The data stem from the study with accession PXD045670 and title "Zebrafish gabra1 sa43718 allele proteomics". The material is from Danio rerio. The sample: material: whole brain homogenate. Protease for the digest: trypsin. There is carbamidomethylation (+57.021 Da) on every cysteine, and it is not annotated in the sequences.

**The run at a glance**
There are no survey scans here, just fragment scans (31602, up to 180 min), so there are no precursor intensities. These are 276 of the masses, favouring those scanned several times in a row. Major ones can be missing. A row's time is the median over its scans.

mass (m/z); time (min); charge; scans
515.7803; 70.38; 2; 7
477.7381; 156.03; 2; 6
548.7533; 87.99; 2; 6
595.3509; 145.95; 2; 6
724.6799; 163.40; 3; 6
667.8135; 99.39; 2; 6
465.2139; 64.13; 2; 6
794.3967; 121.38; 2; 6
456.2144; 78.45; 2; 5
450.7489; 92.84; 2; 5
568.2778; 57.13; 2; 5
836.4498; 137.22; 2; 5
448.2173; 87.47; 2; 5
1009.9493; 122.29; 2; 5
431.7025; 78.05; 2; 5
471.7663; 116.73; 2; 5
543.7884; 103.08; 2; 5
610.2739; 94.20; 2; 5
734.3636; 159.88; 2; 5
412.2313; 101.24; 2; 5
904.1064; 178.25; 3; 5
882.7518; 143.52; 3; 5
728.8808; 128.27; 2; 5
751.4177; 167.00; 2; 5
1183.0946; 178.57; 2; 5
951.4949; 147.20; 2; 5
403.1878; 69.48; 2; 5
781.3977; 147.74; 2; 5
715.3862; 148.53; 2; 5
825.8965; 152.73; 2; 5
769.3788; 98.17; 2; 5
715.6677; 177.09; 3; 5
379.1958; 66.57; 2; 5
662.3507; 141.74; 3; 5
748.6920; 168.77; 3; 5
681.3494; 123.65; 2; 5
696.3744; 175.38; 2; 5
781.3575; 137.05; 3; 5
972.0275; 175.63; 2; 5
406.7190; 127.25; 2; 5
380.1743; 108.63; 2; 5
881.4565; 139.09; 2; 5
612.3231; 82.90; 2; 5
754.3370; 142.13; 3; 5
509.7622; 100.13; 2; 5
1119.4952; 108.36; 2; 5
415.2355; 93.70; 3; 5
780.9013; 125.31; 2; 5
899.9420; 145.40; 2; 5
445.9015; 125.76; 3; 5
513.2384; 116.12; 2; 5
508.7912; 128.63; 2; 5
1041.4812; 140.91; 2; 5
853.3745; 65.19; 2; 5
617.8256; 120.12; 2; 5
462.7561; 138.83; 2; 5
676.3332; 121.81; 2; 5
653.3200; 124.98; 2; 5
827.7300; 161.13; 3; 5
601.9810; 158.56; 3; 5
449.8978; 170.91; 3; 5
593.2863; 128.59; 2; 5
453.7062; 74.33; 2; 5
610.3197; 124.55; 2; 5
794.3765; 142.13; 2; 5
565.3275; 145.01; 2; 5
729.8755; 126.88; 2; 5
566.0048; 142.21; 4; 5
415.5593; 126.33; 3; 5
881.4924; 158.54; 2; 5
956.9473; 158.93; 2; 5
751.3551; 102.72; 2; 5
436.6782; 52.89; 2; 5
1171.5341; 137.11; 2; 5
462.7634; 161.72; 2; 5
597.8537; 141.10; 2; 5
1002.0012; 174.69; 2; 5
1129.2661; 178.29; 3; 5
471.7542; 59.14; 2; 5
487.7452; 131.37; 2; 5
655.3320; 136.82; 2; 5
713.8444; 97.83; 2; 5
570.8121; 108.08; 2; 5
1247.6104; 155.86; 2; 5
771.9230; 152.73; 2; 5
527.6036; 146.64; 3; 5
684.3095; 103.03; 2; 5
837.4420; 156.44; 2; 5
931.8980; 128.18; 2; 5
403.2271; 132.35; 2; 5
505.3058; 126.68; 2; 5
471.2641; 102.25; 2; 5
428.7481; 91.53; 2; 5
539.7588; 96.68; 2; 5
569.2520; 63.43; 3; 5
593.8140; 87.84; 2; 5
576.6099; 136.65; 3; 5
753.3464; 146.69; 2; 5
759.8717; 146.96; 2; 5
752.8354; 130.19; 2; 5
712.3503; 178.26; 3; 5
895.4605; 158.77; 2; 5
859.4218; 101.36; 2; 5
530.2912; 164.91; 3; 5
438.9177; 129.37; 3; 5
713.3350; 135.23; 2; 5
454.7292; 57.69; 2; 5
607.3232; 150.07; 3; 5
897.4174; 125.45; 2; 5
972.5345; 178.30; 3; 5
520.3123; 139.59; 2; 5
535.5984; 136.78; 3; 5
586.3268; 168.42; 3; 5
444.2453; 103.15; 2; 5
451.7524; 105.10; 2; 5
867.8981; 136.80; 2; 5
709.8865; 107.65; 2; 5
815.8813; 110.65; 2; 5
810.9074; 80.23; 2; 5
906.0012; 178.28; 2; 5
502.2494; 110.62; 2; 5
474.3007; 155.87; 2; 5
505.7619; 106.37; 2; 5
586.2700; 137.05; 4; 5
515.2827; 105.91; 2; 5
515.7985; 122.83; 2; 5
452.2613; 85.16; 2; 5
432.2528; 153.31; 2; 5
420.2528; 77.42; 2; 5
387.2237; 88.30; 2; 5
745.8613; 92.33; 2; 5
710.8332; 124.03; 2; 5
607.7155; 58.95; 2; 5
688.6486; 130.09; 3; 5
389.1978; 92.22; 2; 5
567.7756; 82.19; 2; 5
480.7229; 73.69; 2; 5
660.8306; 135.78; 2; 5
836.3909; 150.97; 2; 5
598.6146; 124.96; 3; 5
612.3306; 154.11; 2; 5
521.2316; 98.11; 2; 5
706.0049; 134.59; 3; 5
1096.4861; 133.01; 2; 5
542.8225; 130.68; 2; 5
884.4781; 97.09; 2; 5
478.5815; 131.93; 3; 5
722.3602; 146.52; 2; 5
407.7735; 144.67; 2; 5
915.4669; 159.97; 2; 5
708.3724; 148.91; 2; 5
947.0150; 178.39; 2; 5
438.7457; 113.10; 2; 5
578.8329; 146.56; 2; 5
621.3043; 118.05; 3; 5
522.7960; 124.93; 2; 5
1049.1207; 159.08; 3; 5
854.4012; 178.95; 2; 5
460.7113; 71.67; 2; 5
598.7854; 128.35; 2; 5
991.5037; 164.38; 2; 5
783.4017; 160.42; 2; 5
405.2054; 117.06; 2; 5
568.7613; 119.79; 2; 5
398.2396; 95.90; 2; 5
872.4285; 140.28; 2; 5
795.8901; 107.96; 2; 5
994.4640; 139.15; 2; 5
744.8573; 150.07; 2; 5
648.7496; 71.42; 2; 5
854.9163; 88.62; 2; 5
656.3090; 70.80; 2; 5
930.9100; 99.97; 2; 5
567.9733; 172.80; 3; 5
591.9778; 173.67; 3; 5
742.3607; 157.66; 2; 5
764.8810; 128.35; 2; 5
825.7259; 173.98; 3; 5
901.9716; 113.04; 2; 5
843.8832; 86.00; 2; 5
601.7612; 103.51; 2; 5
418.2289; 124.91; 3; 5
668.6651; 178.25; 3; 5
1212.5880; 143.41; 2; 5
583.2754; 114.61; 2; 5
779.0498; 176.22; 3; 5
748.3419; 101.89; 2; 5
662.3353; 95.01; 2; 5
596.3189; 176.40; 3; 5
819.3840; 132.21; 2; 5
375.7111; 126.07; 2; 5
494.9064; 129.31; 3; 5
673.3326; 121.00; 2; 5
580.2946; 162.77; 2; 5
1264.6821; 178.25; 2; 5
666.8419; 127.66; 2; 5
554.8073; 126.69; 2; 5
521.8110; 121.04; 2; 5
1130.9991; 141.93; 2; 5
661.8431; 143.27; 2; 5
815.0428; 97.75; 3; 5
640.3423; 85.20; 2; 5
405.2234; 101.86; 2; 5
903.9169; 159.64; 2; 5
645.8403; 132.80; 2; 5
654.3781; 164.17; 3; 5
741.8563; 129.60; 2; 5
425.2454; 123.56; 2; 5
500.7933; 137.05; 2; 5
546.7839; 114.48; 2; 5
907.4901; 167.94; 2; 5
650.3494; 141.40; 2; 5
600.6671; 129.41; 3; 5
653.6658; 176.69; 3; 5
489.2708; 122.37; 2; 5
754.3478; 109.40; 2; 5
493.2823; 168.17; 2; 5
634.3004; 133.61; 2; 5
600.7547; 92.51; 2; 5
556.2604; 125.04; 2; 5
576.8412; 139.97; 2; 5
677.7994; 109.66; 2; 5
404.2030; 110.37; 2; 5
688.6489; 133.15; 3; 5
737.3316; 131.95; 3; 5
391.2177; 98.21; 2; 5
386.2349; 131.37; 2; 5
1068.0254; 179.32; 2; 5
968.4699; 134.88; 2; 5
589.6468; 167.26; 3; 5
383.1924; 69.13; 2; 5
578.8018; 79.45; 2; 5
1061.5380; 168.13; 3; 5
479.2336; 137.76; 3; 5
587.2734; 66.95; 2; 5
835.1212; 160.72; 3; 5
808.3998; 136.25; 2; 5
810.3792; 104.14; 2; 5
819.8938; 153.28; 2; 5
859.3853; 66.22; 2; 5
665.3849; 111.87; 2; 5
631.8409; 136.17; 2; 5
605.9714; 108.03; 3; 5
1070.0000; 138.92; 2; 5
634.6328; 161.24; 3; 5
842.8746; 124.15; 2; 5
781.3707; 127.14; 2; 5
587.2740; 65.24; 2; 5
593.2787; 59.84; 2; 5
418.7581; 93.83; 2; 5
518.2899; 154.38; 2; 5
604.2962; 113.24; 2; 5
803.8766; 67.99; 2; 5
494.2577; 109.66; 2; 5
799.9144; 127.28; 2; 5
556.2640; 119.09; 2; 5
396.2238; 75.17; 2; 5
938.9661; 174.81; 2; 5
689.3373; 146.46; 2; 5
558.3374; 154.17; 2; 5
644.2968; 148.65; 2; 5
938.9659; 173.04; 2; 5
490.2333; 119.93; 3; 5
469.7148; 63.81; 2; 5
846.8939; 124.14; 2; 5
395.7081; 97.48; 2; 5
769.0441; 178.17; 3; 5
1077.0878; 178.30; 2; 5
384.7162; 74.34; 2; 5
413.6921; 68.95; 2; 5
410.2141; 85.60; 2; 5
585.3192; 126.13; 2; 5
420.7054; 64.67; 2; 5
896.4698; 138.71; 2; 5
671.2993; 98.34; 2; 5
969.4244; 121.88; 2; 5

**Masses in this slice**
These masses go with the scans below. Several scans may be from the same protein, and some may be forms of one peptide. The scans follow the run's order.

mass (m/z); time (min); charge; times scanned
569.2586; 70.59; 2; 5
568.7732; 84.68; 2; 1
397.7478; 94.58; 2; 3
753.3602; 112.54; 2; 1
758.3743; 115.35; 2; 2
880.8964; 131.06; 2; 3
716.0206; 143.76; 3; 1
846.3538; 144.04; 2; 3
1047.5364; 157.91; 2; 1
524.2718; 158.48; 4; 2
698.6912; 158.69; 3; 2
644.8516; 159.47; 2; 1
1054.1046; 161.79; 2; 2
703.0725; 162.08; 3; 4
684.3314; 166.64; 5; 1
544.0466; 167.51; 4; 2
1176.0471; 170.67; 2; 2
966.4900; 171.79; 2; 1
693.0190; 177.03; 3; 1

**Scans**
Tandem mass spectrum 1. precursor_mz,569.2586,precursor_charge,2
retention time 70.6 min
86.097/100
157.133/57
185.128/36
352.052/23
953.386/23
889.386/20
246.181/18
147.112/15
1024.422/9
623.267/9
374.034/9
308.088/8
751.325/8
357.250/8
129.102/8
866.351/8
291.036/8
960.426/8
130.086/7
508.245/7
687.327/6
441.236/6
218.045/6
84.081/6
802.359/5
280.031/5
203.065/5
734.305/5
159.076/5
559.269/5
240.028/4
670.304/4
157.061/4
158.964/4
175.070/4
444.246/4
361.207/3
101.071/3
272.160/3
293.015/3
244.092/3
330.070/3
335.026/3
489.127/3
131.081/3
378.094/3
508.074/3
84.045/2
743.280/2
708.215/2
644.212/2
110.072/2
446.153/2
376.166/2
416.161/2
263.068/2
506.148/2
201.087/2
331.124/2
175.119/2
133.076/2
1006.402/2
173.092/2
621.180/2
What each peak is: 84.05 = imm(Q-NH3) | 84.08 = imm(K-NH3) | 86.10 = imm(L/I) | 101.07 = imm(Q) | 129.10 = y1-H2O | 130.09 = y1-NH3 | 131.08 = int(AS-CO) | 147.11 = y1 | 157.13 = a2 | 159.08 = int(AS) | 175.07 = int(SD-CO) | 185.13 = b2 | 203.07 = int(SD) | 244.09 = int(DQ) | 246.18 = y2 | 263.07 = int(DM(ox)) | 272.16 = b3 | 331.12 = int(SDQ) | 361.21 = y3 | 376.17 = y6^2 | 378.09 = int(DM(ox)D) | 444.25 = y4-CH4SO | 446.15 = int(SDQD) | 508.25 = y4 | 559.27 = y5-CH4SO | 623.27 = y5 | 687.33 = y6-CH4SO | 734.31 = y6-NH3 | 751.33 = y6 | 802.36 = y7-CH4SO | 866.35 = y7 | 889.39 = y8-CH4SO | 953.39 = y8 | 960.43 = y9-CH4SO | 1006.40 = y9-H2O | 1024.42 = y9
Peptide call: LASDQDM(ox)DVK
Certainty: 99%

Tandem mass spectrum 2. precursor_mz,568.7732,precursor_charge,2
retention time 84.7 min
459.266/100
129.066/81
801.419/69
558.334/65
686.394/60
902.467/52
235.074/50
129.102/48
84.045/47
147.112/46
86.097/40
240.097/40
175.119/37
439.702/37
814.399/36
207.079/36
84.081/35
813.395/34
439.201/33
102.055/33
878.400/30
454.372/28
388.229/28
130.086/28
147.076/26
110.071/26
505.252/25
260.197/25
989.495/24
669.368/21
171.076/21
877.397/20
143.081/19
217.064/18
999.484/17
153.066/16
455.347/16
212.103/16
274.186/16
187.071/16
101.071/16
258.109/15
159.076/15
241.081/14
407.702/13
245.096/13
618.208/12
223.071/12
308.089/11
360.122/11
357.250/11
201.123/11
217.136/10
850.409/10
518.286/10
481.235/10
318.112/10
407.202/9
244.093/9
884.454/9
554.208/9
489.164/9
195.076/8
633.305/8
What each peak is: 84.05 = imm(Q-NH3) | 101.07 = imm(Q) | 171.08 = b2-CH4SO | 175.12 = y1 | 207.08 = a2 | 217.06 = b2-H2O | 235.07 = b2 | 274.19 = y2 | 318.11 = b3-H2O | 388.23 = y3 | 459.27 = y4 | 558.33 = y5 | 669.37 = y6-NH3 | 686.39 = y6 | 801.42 = y7 | 884.45 = y8-H2O | 902.47 = y8 | 989.50 = y9
Peptide call: M(ox)STDQVANVR
Certainty: 99%

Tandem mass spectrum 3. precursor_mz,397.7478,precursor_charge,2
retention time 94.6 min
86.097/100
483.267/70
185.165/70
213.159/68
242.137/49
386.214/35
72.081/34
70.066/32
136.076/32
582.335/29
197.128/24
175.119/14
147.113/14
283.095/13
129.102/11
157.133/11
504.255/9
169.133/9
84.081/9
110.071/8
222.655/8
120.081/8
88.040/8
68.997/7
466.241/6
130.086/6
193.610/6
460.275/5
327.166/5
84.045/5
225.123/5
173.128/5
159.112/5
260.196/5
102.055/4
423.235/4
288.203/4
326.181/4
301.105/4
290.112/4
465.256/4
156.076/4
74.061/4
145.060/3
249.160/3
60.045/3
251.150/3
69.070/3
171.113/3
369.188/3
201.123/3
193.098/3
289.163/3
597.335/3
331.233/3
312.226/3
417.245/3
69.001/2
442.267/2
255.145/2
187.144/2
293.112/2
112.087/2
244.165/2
What each peak is: 70.07 = imm(P) | 72.08 = imm(V) | 86.10 = imm(L/I) | 112.09 = imm(R-NH3) | 169.13 = int(VP-CO) | 175.12 = y1 | 185.17 = a2 | 193.61 = y4^2 | 197.13 = int(VP) | 213.16 = b2 | 242.14 = y5^2 | 289.16 = y3 | 312.23 = b3 | 369.19 = y4-NH3 | 386.21 = y4 | 466.24 = y5-NH3 | 483.27 = y5 | 582.34 = y6
Peptide call: IVVPPGGR
Certainty: 99%

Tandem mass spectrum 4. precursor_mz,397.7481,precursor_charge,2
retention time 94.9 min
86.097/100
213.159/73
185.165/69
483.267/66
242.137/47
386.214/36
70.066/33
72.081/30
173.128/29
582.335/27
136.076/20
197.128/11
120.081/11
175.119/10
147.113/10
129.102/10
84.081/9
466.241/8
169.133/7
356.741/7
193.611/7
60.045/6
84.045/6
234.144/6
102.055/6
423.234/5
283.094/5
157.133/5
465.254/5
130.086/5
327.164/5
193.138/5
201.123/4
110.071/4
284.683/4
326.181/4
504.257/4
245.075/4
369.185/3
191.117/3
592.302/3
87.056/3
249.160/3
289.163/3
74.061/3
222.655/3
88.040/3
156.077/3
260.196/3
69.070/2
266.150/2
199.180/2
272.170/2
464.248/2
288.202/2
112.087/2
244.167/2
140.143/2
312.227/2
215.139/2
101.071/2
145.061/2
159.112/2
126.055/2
Same precursor as scan 3 and at about the same time. Recurring here: scan 3's b3, y1, y3, y4, y4^2, y5, y5^2 and y6.
What each peak is: 70.07 = imm(P) | 72.08 = imm(V) | 86.10 = imm(L/I) | 112.09 = imm(R-NH3) | 169.13 = int(VP-CO) | 175.12 = y1 | 185.17 = a2 | 193.61 = y4^2 | 197.13 = int(VP) | 213.16 = b2 | 242.14 = y5^2 | 289.16 = y3 | 312.23 = b3 | 369.19 = y4-NH3 | 386.21 = y4 | 466.24 = y5-NH3 | 483.27 = y5 | 582.34 = y6
Peptide call: IVVPPGGR
Certainty: 99%

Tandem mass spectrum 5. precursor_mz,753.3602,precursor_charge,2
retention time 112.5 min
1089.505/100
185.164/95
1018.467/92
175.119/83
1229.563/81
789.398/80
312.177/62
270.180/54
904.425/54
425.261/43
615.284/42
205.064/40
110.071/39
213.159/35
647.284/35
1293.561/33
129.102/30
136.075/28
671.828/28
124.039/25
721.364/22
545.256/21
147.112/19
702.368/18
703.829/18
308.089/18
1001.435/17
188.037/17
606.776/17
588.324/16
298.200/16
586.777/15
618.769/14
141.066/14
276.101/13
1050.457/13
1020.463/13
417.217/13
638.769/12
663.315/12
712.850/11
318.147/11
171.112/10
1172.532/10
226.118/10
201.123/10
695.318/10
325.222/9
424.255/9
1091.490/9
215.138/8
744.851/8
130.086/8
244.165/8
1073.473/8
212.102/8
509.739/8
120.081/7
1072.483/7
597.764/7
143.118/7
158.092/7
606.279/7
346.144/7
What each peak is: 110.07 = imm(H) | 136.08 = imm(Y) | 143.12 = int(LG-CO) | 158.09 = y1-NH3 | 171.11 = int(LG) | 175.12 = y1 | 185.16 = a2 | 205.06 = int(GM(ox)) | 213.16 = b2 | 270.18 = b3 | 276.10 = int(GM(ox)A) | 312.18 = y2 | 318.15 = int(LGM(ox)) | 417.22 = b4 | 424.26 = b5-CH4SO | 425.26 = y3 | 509.74 = y8^2 | 545.26 = y9^2 | 586.78 = y10-CH4SO^2 | 588.32 = y4 | 615.28 = y11-CH4SO^2 | 618.77 = y10^2 | 638.77 = y11-NH3^2 | 647.28 = y11^2 | 671.83 = y12-CH4SO^2 | 695.32 = y12-NH3^2 | 702.37 = y5 | 703.83 = y12^2 | 721.36 = prec-CH4SO^2 | 744.85 = prec-NH3^2 | 789.40 = y6 | 904.43 = y7 | 1001.44 = y8-NH3 | 1018.47 = y8 | 1072.48 = y9-NH3 | 1089.51 = y9 | 1229.56 = y11-CH4SO | 1293.56 = y11
Peptide call: VLGM(ox)ANDSNYLHR
Certainty: 99%

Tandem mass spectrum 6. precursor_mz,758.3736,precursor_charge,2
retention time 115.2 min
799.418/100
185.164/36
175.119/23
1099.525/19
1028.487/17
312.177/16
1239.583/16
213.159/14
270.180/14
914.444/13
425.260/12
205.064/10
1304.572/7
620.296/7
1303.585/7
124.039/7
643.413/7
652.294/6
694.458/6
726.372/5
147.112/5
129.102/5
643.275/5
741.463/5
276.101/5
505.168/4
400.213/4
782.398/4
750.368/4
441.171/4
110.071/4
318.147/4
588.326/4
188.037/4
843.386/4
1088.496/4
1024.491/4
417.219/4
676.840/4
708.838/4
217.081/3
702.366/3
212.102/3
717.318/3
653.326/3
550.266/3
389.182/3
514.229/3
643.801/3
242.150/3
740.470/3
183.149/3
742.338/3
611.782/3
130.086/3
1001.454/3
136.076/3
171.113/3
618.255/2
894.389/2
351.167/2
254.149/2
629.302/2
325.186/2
What each peak is: 110.07 = imm(H) | 136.08 = imm(Y) | 171.11 = int(LG) | 175.12 = y1 | 185.16 = a2 | 205.06 = int(GM(ox)) | 212.10 = int(PN) | 213.16 = b2 | 270.18 = b3 | 276.10 = int(GM(ox)A) | 312.18 = y2 | 318.15 = int(LGM(ox)) | 389.18 = int(LGM(ox)A) | 400.21 = y6^2 | 417.22 = b4 | 425.26 = y3 | 441.17 = int(NDPN) | 550.27 = y9^2 | 588.33 = y4 | 620.30 = y11-CH4SO^2 | 652.29 = y11^2 | 653.33 = b7-CH4SO | 676.84 = y12-CH4SO^2 | 702.37 = y5 | 708.84 = y12^2 | 717.32 = b7 | 726.37 = prec-CH4SO^2 | 782.40 = y6-NH3 | 799.42 = y6 | 914.44 = y7 | 1028.49 = y8 | 1099.53 = y9 | 1239.58 = y11-CH4SO | 1303.59 = y11
Peptide call: VLGM(ox)ANDPNYLHR
Certainty: 99%
Further peaks fit a co-eluting peptide: LVSESSATVEYM(ox)GK (2+), giving 147.11 = y1 | 351.17 = y3 | 514.23 = y4 | 643.28 = y5 | 742.34 = y6 | 843.39 = y7 | 1001.45 = y9 | 1088.50 = y10 | 1304.57 = y12

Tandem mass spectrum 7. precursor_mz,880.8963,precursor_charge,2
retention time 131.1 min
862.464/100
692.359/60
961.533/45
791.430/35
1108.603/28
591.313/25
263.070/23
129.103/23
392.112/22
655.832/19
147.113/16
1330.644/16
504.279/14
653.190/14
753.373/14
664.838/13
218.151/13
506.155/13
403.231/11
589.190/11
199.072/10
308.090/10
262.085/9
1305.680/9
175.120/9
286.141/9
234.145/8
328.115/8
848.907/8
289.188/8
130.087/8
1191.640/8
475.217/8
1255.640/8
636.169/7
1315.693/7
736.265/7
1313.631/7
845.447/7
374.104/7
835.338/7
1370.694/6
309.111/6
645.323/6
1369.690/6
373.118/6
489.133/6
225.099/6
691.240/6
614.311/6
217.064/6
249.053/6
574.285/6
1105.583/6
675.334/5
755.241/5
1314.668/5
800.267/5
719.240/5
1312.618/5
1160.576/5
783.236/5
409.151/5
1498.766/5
What each peak is: 129.10 = y1-H2O | 130.09 = y1-NH3 | 147.11 = y1 | 199.07 = b2-CH4SO | 218.15 = y2 | 262.09 = int(NM(ox)) | 263.07 = b2 | 289.19 = y3 | 328.12 = b3-CH4SO | 374.10 = b3-H2O | 392.11 = b3 | 403.23 = y4 | 489.13 = b4-NH3 | 504.28 = y5 | 506.16 = b4 | 574.29 = y6-NH3 | 589.19 = b5-CH4SO | 591.31 = y6 | 636.17 = b5-NH3 | 653.19 = b5 | 675.33 = y7-NH3 | 692.36 = y7 | 736.27 = b6-CH4SO | 783.24 = b6-NH3 | 791.43 = y8 | 800.27 = b6 | 845.45 = y9-NH3 | 862.46 = y9 | 961.53 = y10 | 1108.60 = y11 | 1191.64 = y12-CH4SO | 1255.64 = y12 | 1305.68 = y13-CH4SO | 1369.69 = y13 | 1370.69 = y13 13C
Peptide call: M(ox)DENM(ox)FVAVTSTNAAK
Certainty: 99%

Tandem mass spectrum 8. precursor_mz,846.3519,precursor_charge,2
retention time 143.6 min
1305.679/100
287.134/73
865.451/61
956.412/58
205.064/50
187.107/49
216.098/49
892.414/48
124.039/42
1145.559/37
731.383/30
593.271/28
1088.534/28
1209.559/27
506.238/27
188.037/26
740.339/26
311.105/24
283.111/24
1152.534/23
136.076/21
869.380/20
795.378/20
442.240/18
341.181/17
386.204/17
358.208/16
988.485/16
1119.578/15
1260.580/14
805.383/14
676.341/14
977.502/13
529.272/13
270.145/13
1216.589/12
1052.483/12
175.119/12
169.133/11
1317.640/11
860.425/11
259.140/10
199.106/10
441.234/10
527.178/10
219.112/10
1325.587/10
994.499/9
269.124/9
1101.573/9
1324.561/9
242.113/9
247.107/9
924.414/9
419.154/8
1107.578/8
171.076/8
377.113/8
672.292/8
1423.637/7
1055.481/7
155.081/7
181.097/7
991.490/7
What each peak is: 136.08 = imm(Y) | 175.12 = y1 | 205.06 = b2 | 341.18 = int(GPVS) | 419.15 = b4-CH4SO | 442.24 = y4-CH4SO | 506.24 = y4 | 529.27 = y5-CH4SO | 593.27 = y5 | 676.34 = y6-CH4SO | 740.34 = y6 | 805.38 = y7-CH4SO | 869.38 = y7 | 892.41 = y8-CH4SO | 956.41 = y8 | 1055.48 = y9 | 1088.53 = y10-CH4SO | 1145.56 = y11-CH4SO | 1152.53 = y10 | 1209.56 = y11 | 1260.58 = y12-CH4SO
Peptide call: GM(ox)YDGPVSEFSPM(ox)SR
Certainty: 90%

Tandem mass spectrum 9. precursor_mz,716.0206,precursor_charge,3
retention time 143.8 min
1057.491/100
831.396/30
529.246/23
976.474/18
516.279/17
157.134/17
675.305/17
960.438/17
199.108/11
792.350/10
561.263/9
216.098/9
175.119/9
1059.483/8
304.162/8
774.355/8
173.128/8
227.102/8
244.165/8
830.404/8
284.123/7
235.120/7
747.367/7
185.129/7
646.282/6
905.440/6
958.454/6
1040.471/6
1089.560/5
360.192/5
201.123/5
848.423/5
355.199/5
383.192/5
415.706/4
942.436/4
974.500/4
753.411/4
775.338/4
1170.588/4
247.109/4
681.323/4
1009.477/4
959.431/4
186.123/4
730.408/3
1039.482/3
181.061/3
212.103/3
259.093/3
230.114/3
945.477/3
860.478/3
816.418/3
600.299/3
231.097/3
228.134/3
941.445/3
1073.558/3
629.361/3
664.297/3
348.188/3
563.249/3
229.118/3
What each peak is: 157.13 = a2 | 175.12 = y1 | 185.13 = b2 | 186.12 = int(GK) | 199.11 = int(PE-CO) | 212.10 = int(TQ-H2O) | 227.10 = int(PE) | 230.11 = int(TQ) | 231.10 = int(EE-CO) | 259.09 = int(EE) | 284.12 = int(PEG) | 304.16 = y2 | 383.19 = int(PEGV) | 415.71 = b8-H2O^2 | 529.25 = y10^2 | 561.26 = y5 | 600.30 = b6 | 675.31 = y6 | 747.37 = b7 | 830.40 = b8-H2O | 831.40 = y8 | 848.42 = b8 | 942.44 = y9-H2O | 958.45 = b9-H2O | 960.44 = y9 | 976.47 = b9 | 1039.48 = y10-H2O | 1040.47 = y10-NH3 | 1057.49 = y10 | 1089.56 = b10
Peptide call: AIGKDDFTQIPEGVNGAEER
Certainty: 99%

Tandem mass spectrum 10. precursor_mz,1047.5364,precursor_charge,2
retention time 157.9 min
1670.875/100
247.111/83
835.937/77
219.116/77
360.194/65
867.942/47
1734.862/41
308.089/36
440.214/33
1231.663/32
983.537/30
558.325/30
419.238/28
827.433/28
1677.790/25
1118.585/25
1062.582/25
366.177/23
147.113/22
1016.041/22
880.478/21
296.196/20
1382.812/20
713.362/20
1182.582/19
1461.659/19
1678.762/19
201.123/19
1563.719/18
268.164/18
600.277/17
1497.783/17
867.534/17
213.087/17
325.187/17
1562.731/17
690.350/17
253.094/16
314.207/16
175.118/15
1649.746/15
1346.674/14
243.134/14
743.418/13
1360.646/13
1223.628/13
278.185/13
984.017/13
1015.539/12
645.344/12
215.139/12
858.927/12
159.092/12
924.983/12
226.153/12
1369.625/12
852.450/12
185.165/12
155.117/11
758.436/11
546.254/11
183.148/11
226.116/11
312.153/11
What each peak is: 175.12 = y1 | 219.12 = a2 | 247.11 = b2 | 268.16 = int(IPG) | 296.20 = b3-CH4SO | 325.19 = int(IPGG) | 360.19 = b3 | 366.18 = int(DIH) | 419.24 = y3 | 440.21 = int(PGGID) | 743.42 = y6-CH4SO | 835.94 = y15-CH4SO^2 | 858.93 = y15-H2O^2 | 867.94 = y15^2 | 880.48 = y7-CH4SO | 1015.54 = prec-CH4SO^2 | 1016.04 = prec-CH4SO^2 13C | 1118.59 = y9-CH4SO | 1182.58 = y9 | 1231.66 = y10-CH4SO | 1670.88 = y15-CH4SO | 1734.86 = y15
Peptide call: M(ox)VIPGGIDIHTHLQM(ox)PFR
Certainty: 90%

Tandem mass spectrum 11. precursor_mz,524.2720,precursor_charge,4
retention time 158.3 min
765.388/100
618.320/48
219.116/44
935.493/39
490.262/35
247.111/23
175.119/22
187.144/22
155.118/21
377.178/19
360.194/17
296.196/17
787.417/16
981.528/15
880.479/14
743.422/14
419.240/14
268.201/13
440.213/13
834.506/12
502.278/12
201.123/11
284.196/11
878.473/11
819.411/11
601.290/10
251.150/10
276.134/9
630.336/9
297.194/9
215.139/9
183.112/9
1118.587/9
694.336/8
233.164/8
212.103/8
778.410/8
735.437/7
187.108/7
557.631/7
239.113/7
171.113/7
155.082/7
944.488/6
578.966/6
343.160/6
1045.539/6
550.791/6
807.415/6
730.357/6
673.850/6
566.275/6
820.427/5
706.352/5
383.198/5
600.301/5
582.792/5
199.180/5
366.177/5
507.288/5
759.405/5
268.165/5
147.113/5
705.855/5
The same neutral mass as scan 10, in a different charge state and at about the same time. Shared peaks include that scan's b2, b3, y1 and y3.
What each peak is: 175.12 = y1 | 183.11 = b2-CH4SO | 212.10 = int(PGG) | 219.12 = a2 | 247.11 = b2 | 268.17 = int(IPG) | 296.20 = b3-CH4SO | 343.16 = int(GGID) | 360.19 = b3 | 366.18 = int(DIH) | 419.24 = y3 | 440.21 = int(PGGID) | 502.28 = y4-CH4SO | 507.29 = b6-CH4SO | 566.28 = y4 | 578.97 = y15^3 | 582.79 = y9-H2O^2 | 630.34 = y5-CH4SO | 673.85 = y11-CH4SO^2 | 694.34 = y5 | 705.86 = y11^2 | 706.35 = y11^2 13C | 743.42 = y6-CH4SO | 787.42 = y14-CH4SO^2 | 807.42 = y6 | 819.41 = y14^2 | 880.48 = y7-CH4SO | 944.49 = y7 | 981.53 = y8-CH4SO | 1045.54 = y8 | 1118.59 = y9-CH4SO
Peptide call: M(ox)VIPGGIDIHTHLQM(ox)PFR
Certainty: 99%

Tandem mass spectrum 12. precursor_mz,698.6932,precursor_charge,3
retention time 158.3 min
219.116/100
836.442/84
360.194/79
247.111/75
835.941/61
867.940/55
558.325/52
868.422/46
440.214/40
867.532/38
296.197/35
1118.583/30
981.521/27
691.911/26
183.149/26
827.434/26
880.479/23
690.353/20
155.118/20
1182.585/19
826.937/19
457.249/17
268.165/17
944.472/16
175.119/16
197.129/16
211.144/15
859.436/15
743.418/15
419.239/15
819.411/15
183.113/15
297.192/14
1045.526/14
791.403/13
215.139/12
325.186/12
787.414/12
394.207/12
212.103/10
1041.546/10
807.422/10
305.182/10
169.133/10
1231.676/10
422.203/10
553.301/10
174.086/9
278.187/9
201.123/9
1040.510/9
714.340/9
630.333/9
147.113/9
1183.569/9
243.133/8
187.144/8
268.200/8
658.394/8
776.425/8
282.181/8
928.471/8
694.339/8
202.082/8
Same neutral mass as scan 10, at another charge and at about the same time. The peaks in common include that scan's b2, b3, y1, y3, y9 and y15^2.
What each peak is: 175.12 = y1 | 183.11 = b2-CH4SO | 212.10 = int(PGG) | 219.12 = a2 | 247.11 = b2 | 268.17 = int(IPG) | 296.20 = b3-CH4SO | 325.19 = int(IPGG) | 360.19 = b3 | 419.24 = y3 | 440.21 = int(PGGID) | 457.25 = b4 | 553.30 = int(PGGIDI) | 630.33 = y5-CH4SO | 694.34 = y5 | 743.42 = y6-CH4SO | 787.41 = y14-CH4SO^2 | 807.42 = y6 | 819.41 = y14^2 | 835.94 = y15-CH4SO^2 | 836.44 = y15-CH4SO^2 13C | 859.44 = y15-NH3^2 | 867.94 = y15^2 | 880.48 = y7-CH4SO | 944.47 = y7 | 981.52 = y8-CH4SO | 1045.53 = y8 | 1118.58 = y9-CH4SO | 1182.59 = y9 | 1231.68 = y10-CH4SO
Peptide call: M(ox)VIPGGIDIHTHLQM(ox)PFR
Certainty: 99%

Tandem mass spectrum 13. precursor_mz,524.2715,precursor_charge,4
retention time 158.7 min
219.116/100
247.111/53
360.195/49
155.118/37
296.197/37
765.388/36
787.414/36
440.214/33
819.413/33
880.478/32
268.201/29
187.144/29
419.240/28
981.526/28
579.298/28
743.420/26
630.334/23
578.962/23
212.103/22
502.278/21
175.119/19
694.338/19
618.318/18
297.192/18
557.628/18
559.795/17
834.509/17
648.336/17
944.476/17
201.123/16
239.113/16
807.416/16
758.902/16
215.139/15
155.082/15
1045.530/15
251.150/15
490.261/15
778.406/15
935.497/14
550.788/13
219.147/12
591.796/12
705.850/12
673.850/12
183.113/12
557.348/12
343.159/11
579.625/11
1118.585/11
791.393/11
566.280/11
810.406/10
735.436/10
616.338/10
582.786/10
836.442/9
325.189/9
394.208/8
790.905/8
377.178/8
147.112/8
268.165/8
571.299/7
Same neutral mass as scan 12, at another charge and at about the same time. Shared peaks include that scan's b3, y1, y3, y5, y6, y7, y8 and y14^2.
What each peak is: 175.12 = y1 | 183.11 = b2-CH4SO | 212.10 = int(PGG) | 219.12 = a2 | 247.11 = b2 | 268.17 = int(IPG) | 296.20 = b3-CH4SO | 325.19 = int(IPGG) | 343.16 = int(GGID) | 360.20 = b3 | 419.24 = y3 | 440.21 = int(PGGID) | 502.28 = y4-CH4SO | 559.80 = y9-CH4SO^2 | 566.28 = y4 | 578.96 = y15^3 | 579.30 = y15^3 13C | 582.79 = y9-H2O^2 | 591.80 = y9^2 | 616.34 = y10-CH4SO^2 | 630.33 = y5-CH4SO | 648.34 = y10^2 | 673.85 = y11-CH4SO^2 | 694.34 = y5 | 705.85 = y11^2 | 743.42 = y6-CH4SO | 758.90 = y13-CH4SO^2 | 787.41 = y14-CH4SO^2 | 790.91 = y13^2 | 807.42 = y6 | 810.41 = y14-H2O^2 | 819.41 = y14^2 | 880.48 = y7-CH4SO | 944.48 = y7 | 981.53 = y8-CH4SO | 1045.53 = y8 | 1118.59 = y9-CH4SO
Peptide call: M(ox)VIPGGIDIHTHLQM(ox)PFR
Certainty: 99%

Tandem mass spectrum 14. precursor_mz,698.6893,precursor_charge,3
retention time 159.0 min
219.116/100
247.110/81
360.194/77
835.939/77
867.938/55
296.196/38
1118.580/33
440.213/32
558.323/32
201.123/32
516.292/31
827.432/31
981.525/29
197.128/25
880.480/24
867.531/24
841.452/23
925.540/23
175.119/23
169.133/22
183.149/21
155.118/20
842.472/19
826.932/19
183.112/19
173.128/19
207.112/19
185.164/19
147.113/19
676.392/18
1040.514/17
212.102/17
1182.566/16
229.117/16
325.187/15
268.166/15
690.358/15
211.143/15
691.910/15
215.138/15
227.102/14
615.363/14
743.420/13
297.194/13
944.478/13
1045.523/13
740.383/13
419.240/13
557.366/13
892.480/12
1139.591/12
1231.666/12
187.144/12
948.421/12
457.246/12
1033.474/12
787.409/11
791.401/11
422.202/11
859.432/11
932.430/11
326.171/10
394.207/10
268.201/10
The same neutral mass as scan 13, at another charge and at about the same time. Recurring here: that scan's b2, b3, y1, y3, y7 and y8.
What each peak is: 175.12 = y1 | 183.11 = b2-CH4SO | 212.10 = int(PGG) | 219.12 = a2 | 247.11 = b2 | 268.17 = int(IPG) | 296.20 = b3-CH4SO | 325.19 = int(IPGG) | 360.19 = b3 | 419.24 = y3 | 440.21 = int(PGGID) | 457.25 = b4 | 743.42 = y6-CH4SO | 835.94 = y15-CH4SO^2 | 859.43 = y15-NH3^2 | 867.94 = y15^2 | 880.48 = y7-CH4SO | 944.48 = y7 | 981.53 = y8-CH4SO | 1045.52 = y8 | 1118.58 = y9-CH4SO | 1231.67 = y10-CH4SO
Peptide call: M(ox)VIPGGIDIHTHLQM(ox)PFR
Certainty: 90%

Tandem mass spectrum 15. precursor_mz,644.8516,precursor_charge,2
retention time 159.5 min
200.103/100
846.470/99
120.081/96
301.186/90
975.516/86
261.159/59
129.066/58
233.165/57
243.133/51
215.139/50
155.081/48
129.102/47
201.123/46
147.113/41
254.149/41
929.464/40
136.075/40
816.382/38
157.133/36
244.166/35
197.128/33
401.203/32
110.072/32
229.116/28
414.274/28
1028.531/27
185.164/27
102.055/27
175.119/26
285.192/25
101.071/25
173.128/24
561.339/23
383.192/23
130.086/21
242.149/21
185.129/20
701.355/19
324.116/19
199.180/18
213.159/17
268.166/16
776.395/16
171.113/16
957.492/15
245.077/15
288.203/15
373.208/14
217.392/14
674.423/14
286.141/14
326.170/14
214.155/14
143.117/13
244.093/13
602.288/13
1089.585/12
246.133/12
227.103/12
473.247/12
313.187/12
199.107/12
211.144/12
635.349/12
What each peak is: 102.06 = imm(E) | 120.08 = imm(F) | 175.12 = y1 | 233.17 = a2 | 261.16 = b2 | 473.25 = y4 | 602.29 = y5 | 701.36 = y6 | 816.38 = y7 | 929.46 = y8 | 1028.53 = y9
Peptide call: LFVIDVENPSR
Certainty: 99%

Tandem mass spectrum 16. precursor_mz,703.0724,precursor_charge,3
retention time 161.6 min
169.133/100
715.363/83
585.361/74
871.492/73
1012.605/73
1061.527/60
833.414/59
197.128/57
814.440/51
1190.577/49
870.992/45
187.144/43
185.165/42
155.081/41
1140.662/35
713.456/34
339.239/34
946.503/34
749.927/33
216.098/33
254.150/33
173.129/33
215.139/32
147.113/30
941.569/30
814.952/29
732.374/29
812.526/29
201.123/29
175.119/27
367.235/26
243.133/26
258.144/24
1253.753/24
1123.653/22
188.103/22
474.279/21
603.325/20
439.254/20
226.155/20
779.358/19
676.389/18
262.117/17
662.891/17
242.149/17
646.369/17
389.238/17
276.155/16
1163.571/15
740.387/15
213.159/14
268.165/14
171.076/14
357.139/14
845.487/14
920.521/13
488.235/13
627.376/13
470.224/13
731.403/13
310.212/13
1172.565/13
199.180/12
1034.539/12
What each peak is: 147.11 = y1 | 254.15 = int(GPV) | 258.14 = y2-H2O | 268.17 = b3 | 276.16 = y2 | 310.21 = int(PVL) | 339.24 = a4 | 367.24 = b4 | 389.24 = y3 | 439.25 = int(PVLE) | 585.36 = y5 | 627.38 = y11^2 | 646.37 = y18^3 | 662.89 = y12^2 | 713.46 = y6 | 749.93 = y14^2 | 812.53 = y7 | 814.44 = y15^2 | 870.99 = y16^2 | 871.49 = y16^2 13C | 920.52 = y17^2 | 941.57 = y8 | 1012.61 = y9 | 1140.66 = y10 | 1253.75 = y11
Peptide call: IGPVLESSALQAEVKPVLEK
Certainty: 99%

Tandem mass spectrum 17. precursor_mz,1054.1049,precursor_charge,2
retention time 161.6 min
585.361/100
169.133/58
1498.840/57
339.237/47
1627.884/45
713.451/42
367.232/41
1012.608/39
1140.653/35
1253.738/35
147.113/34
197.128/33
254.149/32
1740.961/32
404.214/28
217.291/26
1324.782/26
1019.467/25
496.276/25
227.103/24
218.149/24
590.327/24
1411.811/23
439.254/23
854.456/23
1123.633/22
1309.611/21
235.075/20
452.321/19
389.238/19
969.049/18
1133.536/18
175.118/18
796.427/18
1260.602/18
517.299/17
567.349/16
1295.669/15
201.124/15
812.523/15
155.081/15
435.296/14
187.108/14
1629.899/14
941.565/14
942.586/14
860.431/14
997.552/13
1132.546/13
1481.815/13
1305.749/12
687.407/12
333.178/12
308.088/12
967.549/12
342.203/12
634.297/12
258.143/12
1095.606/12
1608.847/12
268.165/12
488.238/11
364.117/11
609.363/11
The same neutral mass as scan 16, at another charge and at about the same time. Recurring here: that scan's y3, y5, y6, y7, y8, y9, y10 and y11.
What each peak is: 147.11 = y1 | 155.08 = int(GP) | 169.13 = int(PV-CO) | 197.13 = int(PV) | 254.15 = int(GPV) | 258.14 = y2-H2O | 268.17 = b3 | 339.24 = a4 | 342.20 = int(VLE) | 367.23 = b4 | 389.24 = y3 | 439.25 = int(PVLE) | 567.35 = y5-H2O | 585.36 = y5 | 609.36 = b6 | 713.45 = y6 | 812.52 = y7 | 854.46 = b9 | 941.57 = y8 | 967.55 = b10 | 969.05 = y18^2 | 997.55 = y19^2 | 1012.61 = y9 | 1095.61 = b11 | 1123.63 = y10-NH3 | 1140.65 = y10 | 1253.74 = y11 | 1295.67 = b13 | 1324.78 = y12 | 1411.81 = y13 | 1481.82 = y14-NH3 | 1498.84 = y14 | 1627.88 = y15 | 1740.96 = y16
Peptide call: IGPVLESSALQAEVKPVLEK
Certainty: 99%

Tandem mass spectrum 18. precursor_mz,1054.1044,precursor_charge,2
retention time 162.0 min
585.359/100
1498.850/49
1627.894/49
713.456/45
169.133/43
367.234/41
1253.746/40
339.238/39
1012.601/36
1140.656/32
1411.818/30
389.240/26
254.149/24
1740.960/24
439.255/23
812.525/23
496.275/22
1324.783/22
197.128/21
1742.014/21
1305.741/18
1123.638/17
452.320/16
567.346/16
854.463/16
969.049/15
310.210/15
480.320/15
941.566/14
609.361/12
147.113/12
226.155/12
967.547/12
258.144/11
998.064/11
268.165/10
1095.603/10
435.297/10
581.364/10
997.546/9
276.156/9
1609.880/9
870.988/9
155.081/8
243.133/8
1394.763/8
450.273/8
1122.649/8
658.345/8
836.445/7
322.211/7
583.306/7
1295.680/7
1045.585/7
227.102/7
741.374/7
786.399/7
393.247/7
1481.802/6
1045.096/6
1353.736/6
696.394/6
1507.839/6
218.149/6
Same precursor as scan 17 and at about the same time. Shared peaks include that scan's y10, y11, y12, y13, y14, y15, y16 and y18^2.
What each peak is: 147.11 = y1 | 155.08 = int(GP) | 169.13 = int(PV-CO) | 197.13 = int(PV) | 226.16 = int(KP) | 243.13 = int(LE) | 254.15 = int(GPV) | 258.14 = y2-H2O | 268.17 = b3 | 276.16 = y2 | 310.21 = int(PVL) | 339.24 = a4 | 367.23 = b4 | 389.24 = y3 | 439.26 = int(PVLE) | 452.32 = a5 | 480.32 = b5 | 567.35 = y5-H2O | 581.36 = a6 | 585.36 = y5 | 609.36 = b6 | 696.39 = b7 | 713.46 = y6 | 812.53 = y7 | 836.45 = b9-H2O | 854.46 = b9 | 870.99 = y16^2 | 941.57 = y8 | 967.55 = b10 | 969.05 = y18^2 | 1012.60 = y9 | 1045.10 = prec-H2O^2 | 1045.59 = prec-NH3^2 | 1095.60 = b11 | 1122.65 = y10-H2O | 1123.64 = y10-NH3 | 1140.66 = y10 | 1253.75 = y11 | 1295.68 = b13 | 1324.78 = y12 | 1394.76 = b14 | 1411.82 = y13 | 1498.85 = y14 | 1609.88 = y15-H2O | 1627.89 = y15 | 1740.96 = y16
Peptide call: IGPVLESSALQAEVKPVLEK
Certainty: 99%

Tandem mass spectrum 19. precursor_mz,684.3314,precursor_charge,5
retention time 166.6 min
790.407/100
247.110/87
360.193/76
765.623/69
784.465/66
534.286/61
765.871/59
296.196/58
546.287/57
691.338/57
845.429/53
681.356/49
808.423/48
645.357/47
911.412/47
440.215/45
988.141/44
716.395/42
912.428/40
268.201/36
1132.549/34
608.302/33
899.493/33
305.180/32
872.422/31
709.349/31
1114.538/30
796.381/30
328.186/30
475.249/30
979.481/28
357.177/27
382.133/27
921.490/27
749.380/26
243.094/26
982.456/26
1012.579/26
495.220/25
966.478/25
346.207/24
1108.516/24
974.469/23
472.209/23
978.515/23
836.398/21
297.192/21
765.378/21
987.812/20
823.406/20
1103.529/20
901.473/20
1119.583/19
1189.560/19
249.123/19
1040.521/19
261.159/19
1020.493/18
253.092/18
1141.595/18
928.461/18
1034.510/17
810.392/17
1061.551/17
What each peak is: 247.11 = b2 | 296.20 = b3-CH4SO | 305.18 = y3 | 360.19 = b3 | 440.22 = int(PGGID) | 534.29 = y5 | 681.36 = y6 | 796.38 = y7 | 823.41 = y15^2 | 911.41 = y8 | 982.46 = y9 | 987.81 = y27^3 | 988.14 = y27^3 13C
Peptide call: M(ox)VIPGGIDIHTHLQM(ox)PFRGTTTADDFTQGTK
Certainty: 90%
Further peaks fit a co-eluting peptide: DHELITVIGTEEAVAEAQK (3+), giving 253.09 = b2 | 346.21 = y3 | 382.13 = b3 | 475.25 = y4 | 495.22 = b4 | 546.29 = y5 | 608.30 = b5 | 645.36 = y6 | 709.35 = b6 | 716.40 = y7 | 808.42 = b7 | 845.43 = y8 | 1132.55 = y11

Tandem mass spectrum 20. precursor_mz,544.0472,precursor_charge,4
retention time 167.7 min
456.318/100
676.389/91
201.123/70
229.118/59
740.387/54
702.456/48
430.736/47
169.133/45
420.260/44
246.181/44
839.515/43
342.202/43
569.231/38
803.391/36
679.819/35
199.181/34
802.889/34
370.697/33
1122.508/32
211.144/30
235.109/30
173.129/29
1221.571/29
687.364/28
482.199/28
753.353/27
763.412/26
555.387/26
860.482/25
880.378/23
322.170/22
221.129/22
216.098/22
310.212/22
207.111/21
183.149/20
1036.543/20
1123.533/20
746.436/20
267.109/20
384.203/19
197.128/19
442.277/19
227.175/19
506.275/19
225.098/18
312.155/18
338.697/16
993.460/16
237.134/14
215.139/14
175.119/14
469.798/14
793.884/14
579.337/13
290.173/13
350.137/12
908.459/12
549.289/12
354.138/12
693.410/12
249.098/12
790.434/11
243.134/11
What each peak is: 173.13 = a2 | 201.12 = b2 | 246.18 = y2 | 310.21 = int(VPL) | 312.16 = b3-NH3 | 342.20 = int(LEV) | 354.14 = int(EHS) | 384.20 = int(VHF) | 420.26 = y7^2 | 456.32 = y4 | 469.80 = y8^2 | 482.20 = int(SQEH) | 555.39 = y5 | 687.36 = y18^3 | 702.46 = y6 | 746.44 = y13^2 | 839.52 = y7 | 993.46 = b9
Peptide call: ISQEHSPVDLEVHFVPLVK
Certainty: 99%

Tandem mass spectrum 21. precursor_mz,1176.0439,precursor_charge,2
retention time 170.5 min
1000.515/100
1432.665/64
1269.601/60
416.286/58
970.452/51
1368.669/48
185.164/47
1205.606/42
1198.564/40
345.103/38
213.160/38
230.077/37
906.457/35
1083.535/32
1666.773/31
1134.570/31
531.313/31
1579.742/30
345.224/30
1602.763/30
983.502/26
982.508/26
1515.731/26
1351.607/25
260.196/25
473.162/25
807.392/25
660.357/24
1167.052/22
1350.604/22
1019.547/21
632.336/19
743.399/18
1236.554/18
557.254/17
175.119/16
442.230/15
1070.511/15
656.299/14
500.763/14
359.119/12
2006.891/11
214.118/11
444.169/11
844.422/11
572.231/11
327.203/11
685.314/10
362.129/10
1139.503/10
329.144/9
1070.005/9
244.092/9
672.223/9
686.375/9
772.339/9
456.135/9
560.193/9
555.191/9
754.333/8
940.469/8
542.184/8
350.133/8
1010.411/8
What each peak is: 185.16 = a2 | 213.16 = b2 | 214.12 = int(VN) | 230.08 = int(ND) | 244.09 = int(DQ) | 260.20 = y2 | 327.20 = b3 | 329.14 = int(VND) | 345.10 = int(NDD) | 350.13 = int(YAD) | 359.12 = int(DDQ) | 416.29 = y4 | 442.23 = b4 | 444.17 = int(VNDD) | 473.16 = int(NDDQ) | 531.31 = y5 | 557.25 = b5 | 660.36 = y6 | 685.31 = b6 | 754.33 = b7-H2O | 772.34 = b7 | 807.39 = y7 | 906.46 = y8-CH4SO | 970.45 = y8 | 1083.54 = y9 | 1134.57 = y10-CH4SO | 1198.56 = y10 | 1205.61 = y11-CH4SO | 1269.60 = y11 | 1368.67 = y12-CH4SO | 1432.67 = y12 | 1515.73 = y13-CH4SO | 1579.74 = y13 | 1602.76 = y14-CH4SO | 1666.77 = y14
Peptide call: IVNDDQSFYADIYM(ox)EDGVIK
Certainty: 99%
Further peaks fit a co-eluting peptide: NPPGFAFVEFEDPRDATDAVR (2+), giving 175.12 = y1 | 345.22 = y3 | 632.34 = y6 | 1000.52 = y9 | 1350.60 = b12

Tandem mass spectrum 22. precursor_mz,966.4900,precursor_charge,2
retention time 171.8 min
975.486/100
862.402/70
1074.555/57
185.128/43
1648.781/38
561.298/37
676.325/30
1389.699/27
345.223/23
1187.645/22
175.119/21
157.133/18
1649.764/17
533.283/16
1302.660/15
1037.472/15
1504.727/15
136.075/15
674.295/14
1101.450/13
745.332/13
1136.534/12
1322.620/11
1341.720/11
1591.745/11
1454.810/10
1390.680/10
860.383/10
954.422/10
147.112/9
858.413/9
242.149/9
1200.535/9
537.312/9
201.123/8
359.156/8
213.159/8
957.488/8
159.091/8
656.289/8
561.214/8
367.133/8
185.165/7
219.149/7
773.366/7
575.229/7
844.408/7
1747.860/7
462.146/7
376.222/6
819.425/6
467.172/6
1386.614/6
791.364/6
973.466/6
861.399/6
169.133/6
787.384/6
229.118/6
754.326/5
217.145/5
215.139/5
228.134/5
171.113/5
What each peak is: 157.13 = a2 | 159.09 = imm(W) | 171.11 = int(AV) | 175.12 = y1 | 185.13 = b2 | 185.17 = int(LV-CO) | 201.12 = int(DL-CO) | 213.16 = int(LV) | 228.13 = int(AVG) | 229.12 = int(DL) | 345.22 = y3 | 359.16 = int(VGSD) | 561.30 = y5 | 676.33 = y6 | 745.33 = b8 | 787.38 = y14-H2O^2 | 858.41 = b9 | 862.40 = y7 | 957.49 = b10 | 975.49 = y8 | 1074.56 = y9 | 1187.65 = y10 | 1302.66 = y11 | 1389.70 = y12 | 1504.73 = y13 | 1591.75 = y14 | 1648.78 = y15 | 1747.86 = y16
Peptide call: IAVGSDSDLVIWDTDAVR
Certainty: 99%

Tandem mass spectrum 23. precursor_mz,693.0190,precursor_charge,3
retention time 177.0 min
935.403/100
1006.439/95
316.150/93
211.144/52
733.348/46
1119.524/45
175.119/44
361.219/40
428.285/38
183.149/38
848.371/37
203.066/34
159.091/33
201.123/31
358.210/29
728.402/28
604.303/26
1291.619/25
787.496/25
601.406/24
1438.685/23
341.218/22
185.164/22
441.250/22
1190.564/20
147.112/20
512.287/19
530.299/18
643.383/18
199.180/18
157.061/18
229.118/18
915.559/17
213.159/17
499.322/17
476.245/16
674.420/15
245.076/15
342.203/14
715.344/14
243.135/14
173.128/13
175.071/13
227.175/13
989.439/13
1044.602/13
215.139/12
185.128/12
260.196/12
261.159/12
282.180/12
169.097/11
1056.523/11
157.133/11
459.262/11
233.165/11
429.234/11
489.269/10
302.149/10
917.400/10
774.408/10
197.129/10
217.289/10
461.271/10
What each peak is: 157.13 = int(AL-CO) | 175.07 = a2 | 175.12 = y1 | 183.15 = int(IP-CO) | 185.13 = int(AL) | 199.18 = int(II-CO) | 201.12 = int(DI-CO) | 203.07 = b2 | 211.14 = int(IP) | 227.18 = int(II) | 229.12 = int(DI) | 233.17 = int(LF-CO) | 245.08 = int(DE) | 261.16 = int(LF) | 316.15 = b3 | 342.20 = int(DII) | 358.21 = int(PLF) | 361.22 = y3 | 429.23 = b4 | 459.26 = int(PLFT) | 476.25 = y4 | 530.30 = int(PLFTA) | 604.30 = y5 | 643.38 = int(PLFTAL) | 733.35 = y6 | 848.37 = y7 | 917.40 = y8-H2O | 935.40 = y8 | 1006.44 = y9 | 1119.52 = y10 | 1190.56 = y11 | 1291.62 = y12 | 1438.69 = y13
Peptide call: SDIIPLFTALASDEQDSVR
Certainty: 99%

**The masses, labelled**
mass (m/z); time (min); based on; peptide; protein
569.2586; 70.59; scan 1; LASDQDM(ox)DVK; a variant or close relative of ppp2r1bb
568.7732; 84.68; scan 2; M(ox)STDQVANVR; ppp2r1bb
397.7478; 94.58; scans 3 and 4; IVVPPGGR; dpysl3
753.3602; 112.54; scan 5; VLGM(ox)ANDSNYLHR; ppp2r1bb
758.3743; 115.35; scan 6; VLGM(ox)ANDPNYLHR; a variant or close relative of ppp2r1bb
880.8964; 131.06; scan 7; M(ox)DENM(ox)FVAVTSTNAAK; dpysl3
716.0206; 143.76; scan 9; AIGKDDFTQIPEGVNGAEER; dpysl3
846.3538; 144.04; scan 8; GM(ox)YDGPVSEFSPM(ox)SR; dpysl3
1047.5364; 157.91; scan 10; M(ox)VIPGGIDIHTHLQM(ox)PFR; dpysl3
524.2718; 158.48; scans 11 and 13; M(ox)VIPGGIDIHTHLQM(ox)PFR; dpysl3
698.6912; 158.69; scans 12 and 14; M(ox)VIPGGIDIHTHLQM(ox)PFR; dpysl3
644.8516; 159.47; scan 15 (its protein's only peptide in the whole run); LFVIDVENPSR; fap (rests on one peptide)
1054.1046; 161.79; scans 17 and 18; IGPVLESSALQAEVKPVLEK; ppp2r1bb
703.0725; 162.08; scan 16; IGPVLESSALQAEVKPVLEK; ppp2r1bb
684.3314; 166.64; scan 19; M(ox)VIPGGIDIHTHLQM(ox)PFRGTTTADDFTQGTK; dpysl3
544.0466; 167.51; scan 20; ISQEHSPVDLEVHFVPLVK; ppp2r1bb
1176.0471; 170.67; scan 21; IVNDDQSFYADIYM(ox)EDGVIK; dpysl3
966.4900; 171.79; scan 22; IAVGSDSDLVIWDTDAVR; dpysl3
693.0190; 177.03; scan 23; SDIIPLFTALASDEQDSVR; ppp2r1bb

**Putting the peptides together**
- Scans 1, 2, 5, 6, 16, 17, 18, 20 and 23: 7 peptides of Protein phosphatase 2 (Formerly 2A), regulatory subunit A, beta isoform (ppp2r1bb, Q642H5) or of its close relatives.
- Scans 3, 4, 7, 8, 9, 10, 11, 12, 13, 14, 19, 21 and 22: 8 peptides of Dihydropyrimidinase-related protein 3 (dpysl3, Q52PJ5). These scans cover residues 24-43, 64-94, 342-361, 375-390, 401-418, 497-511 and 553-560 of its 567 residues.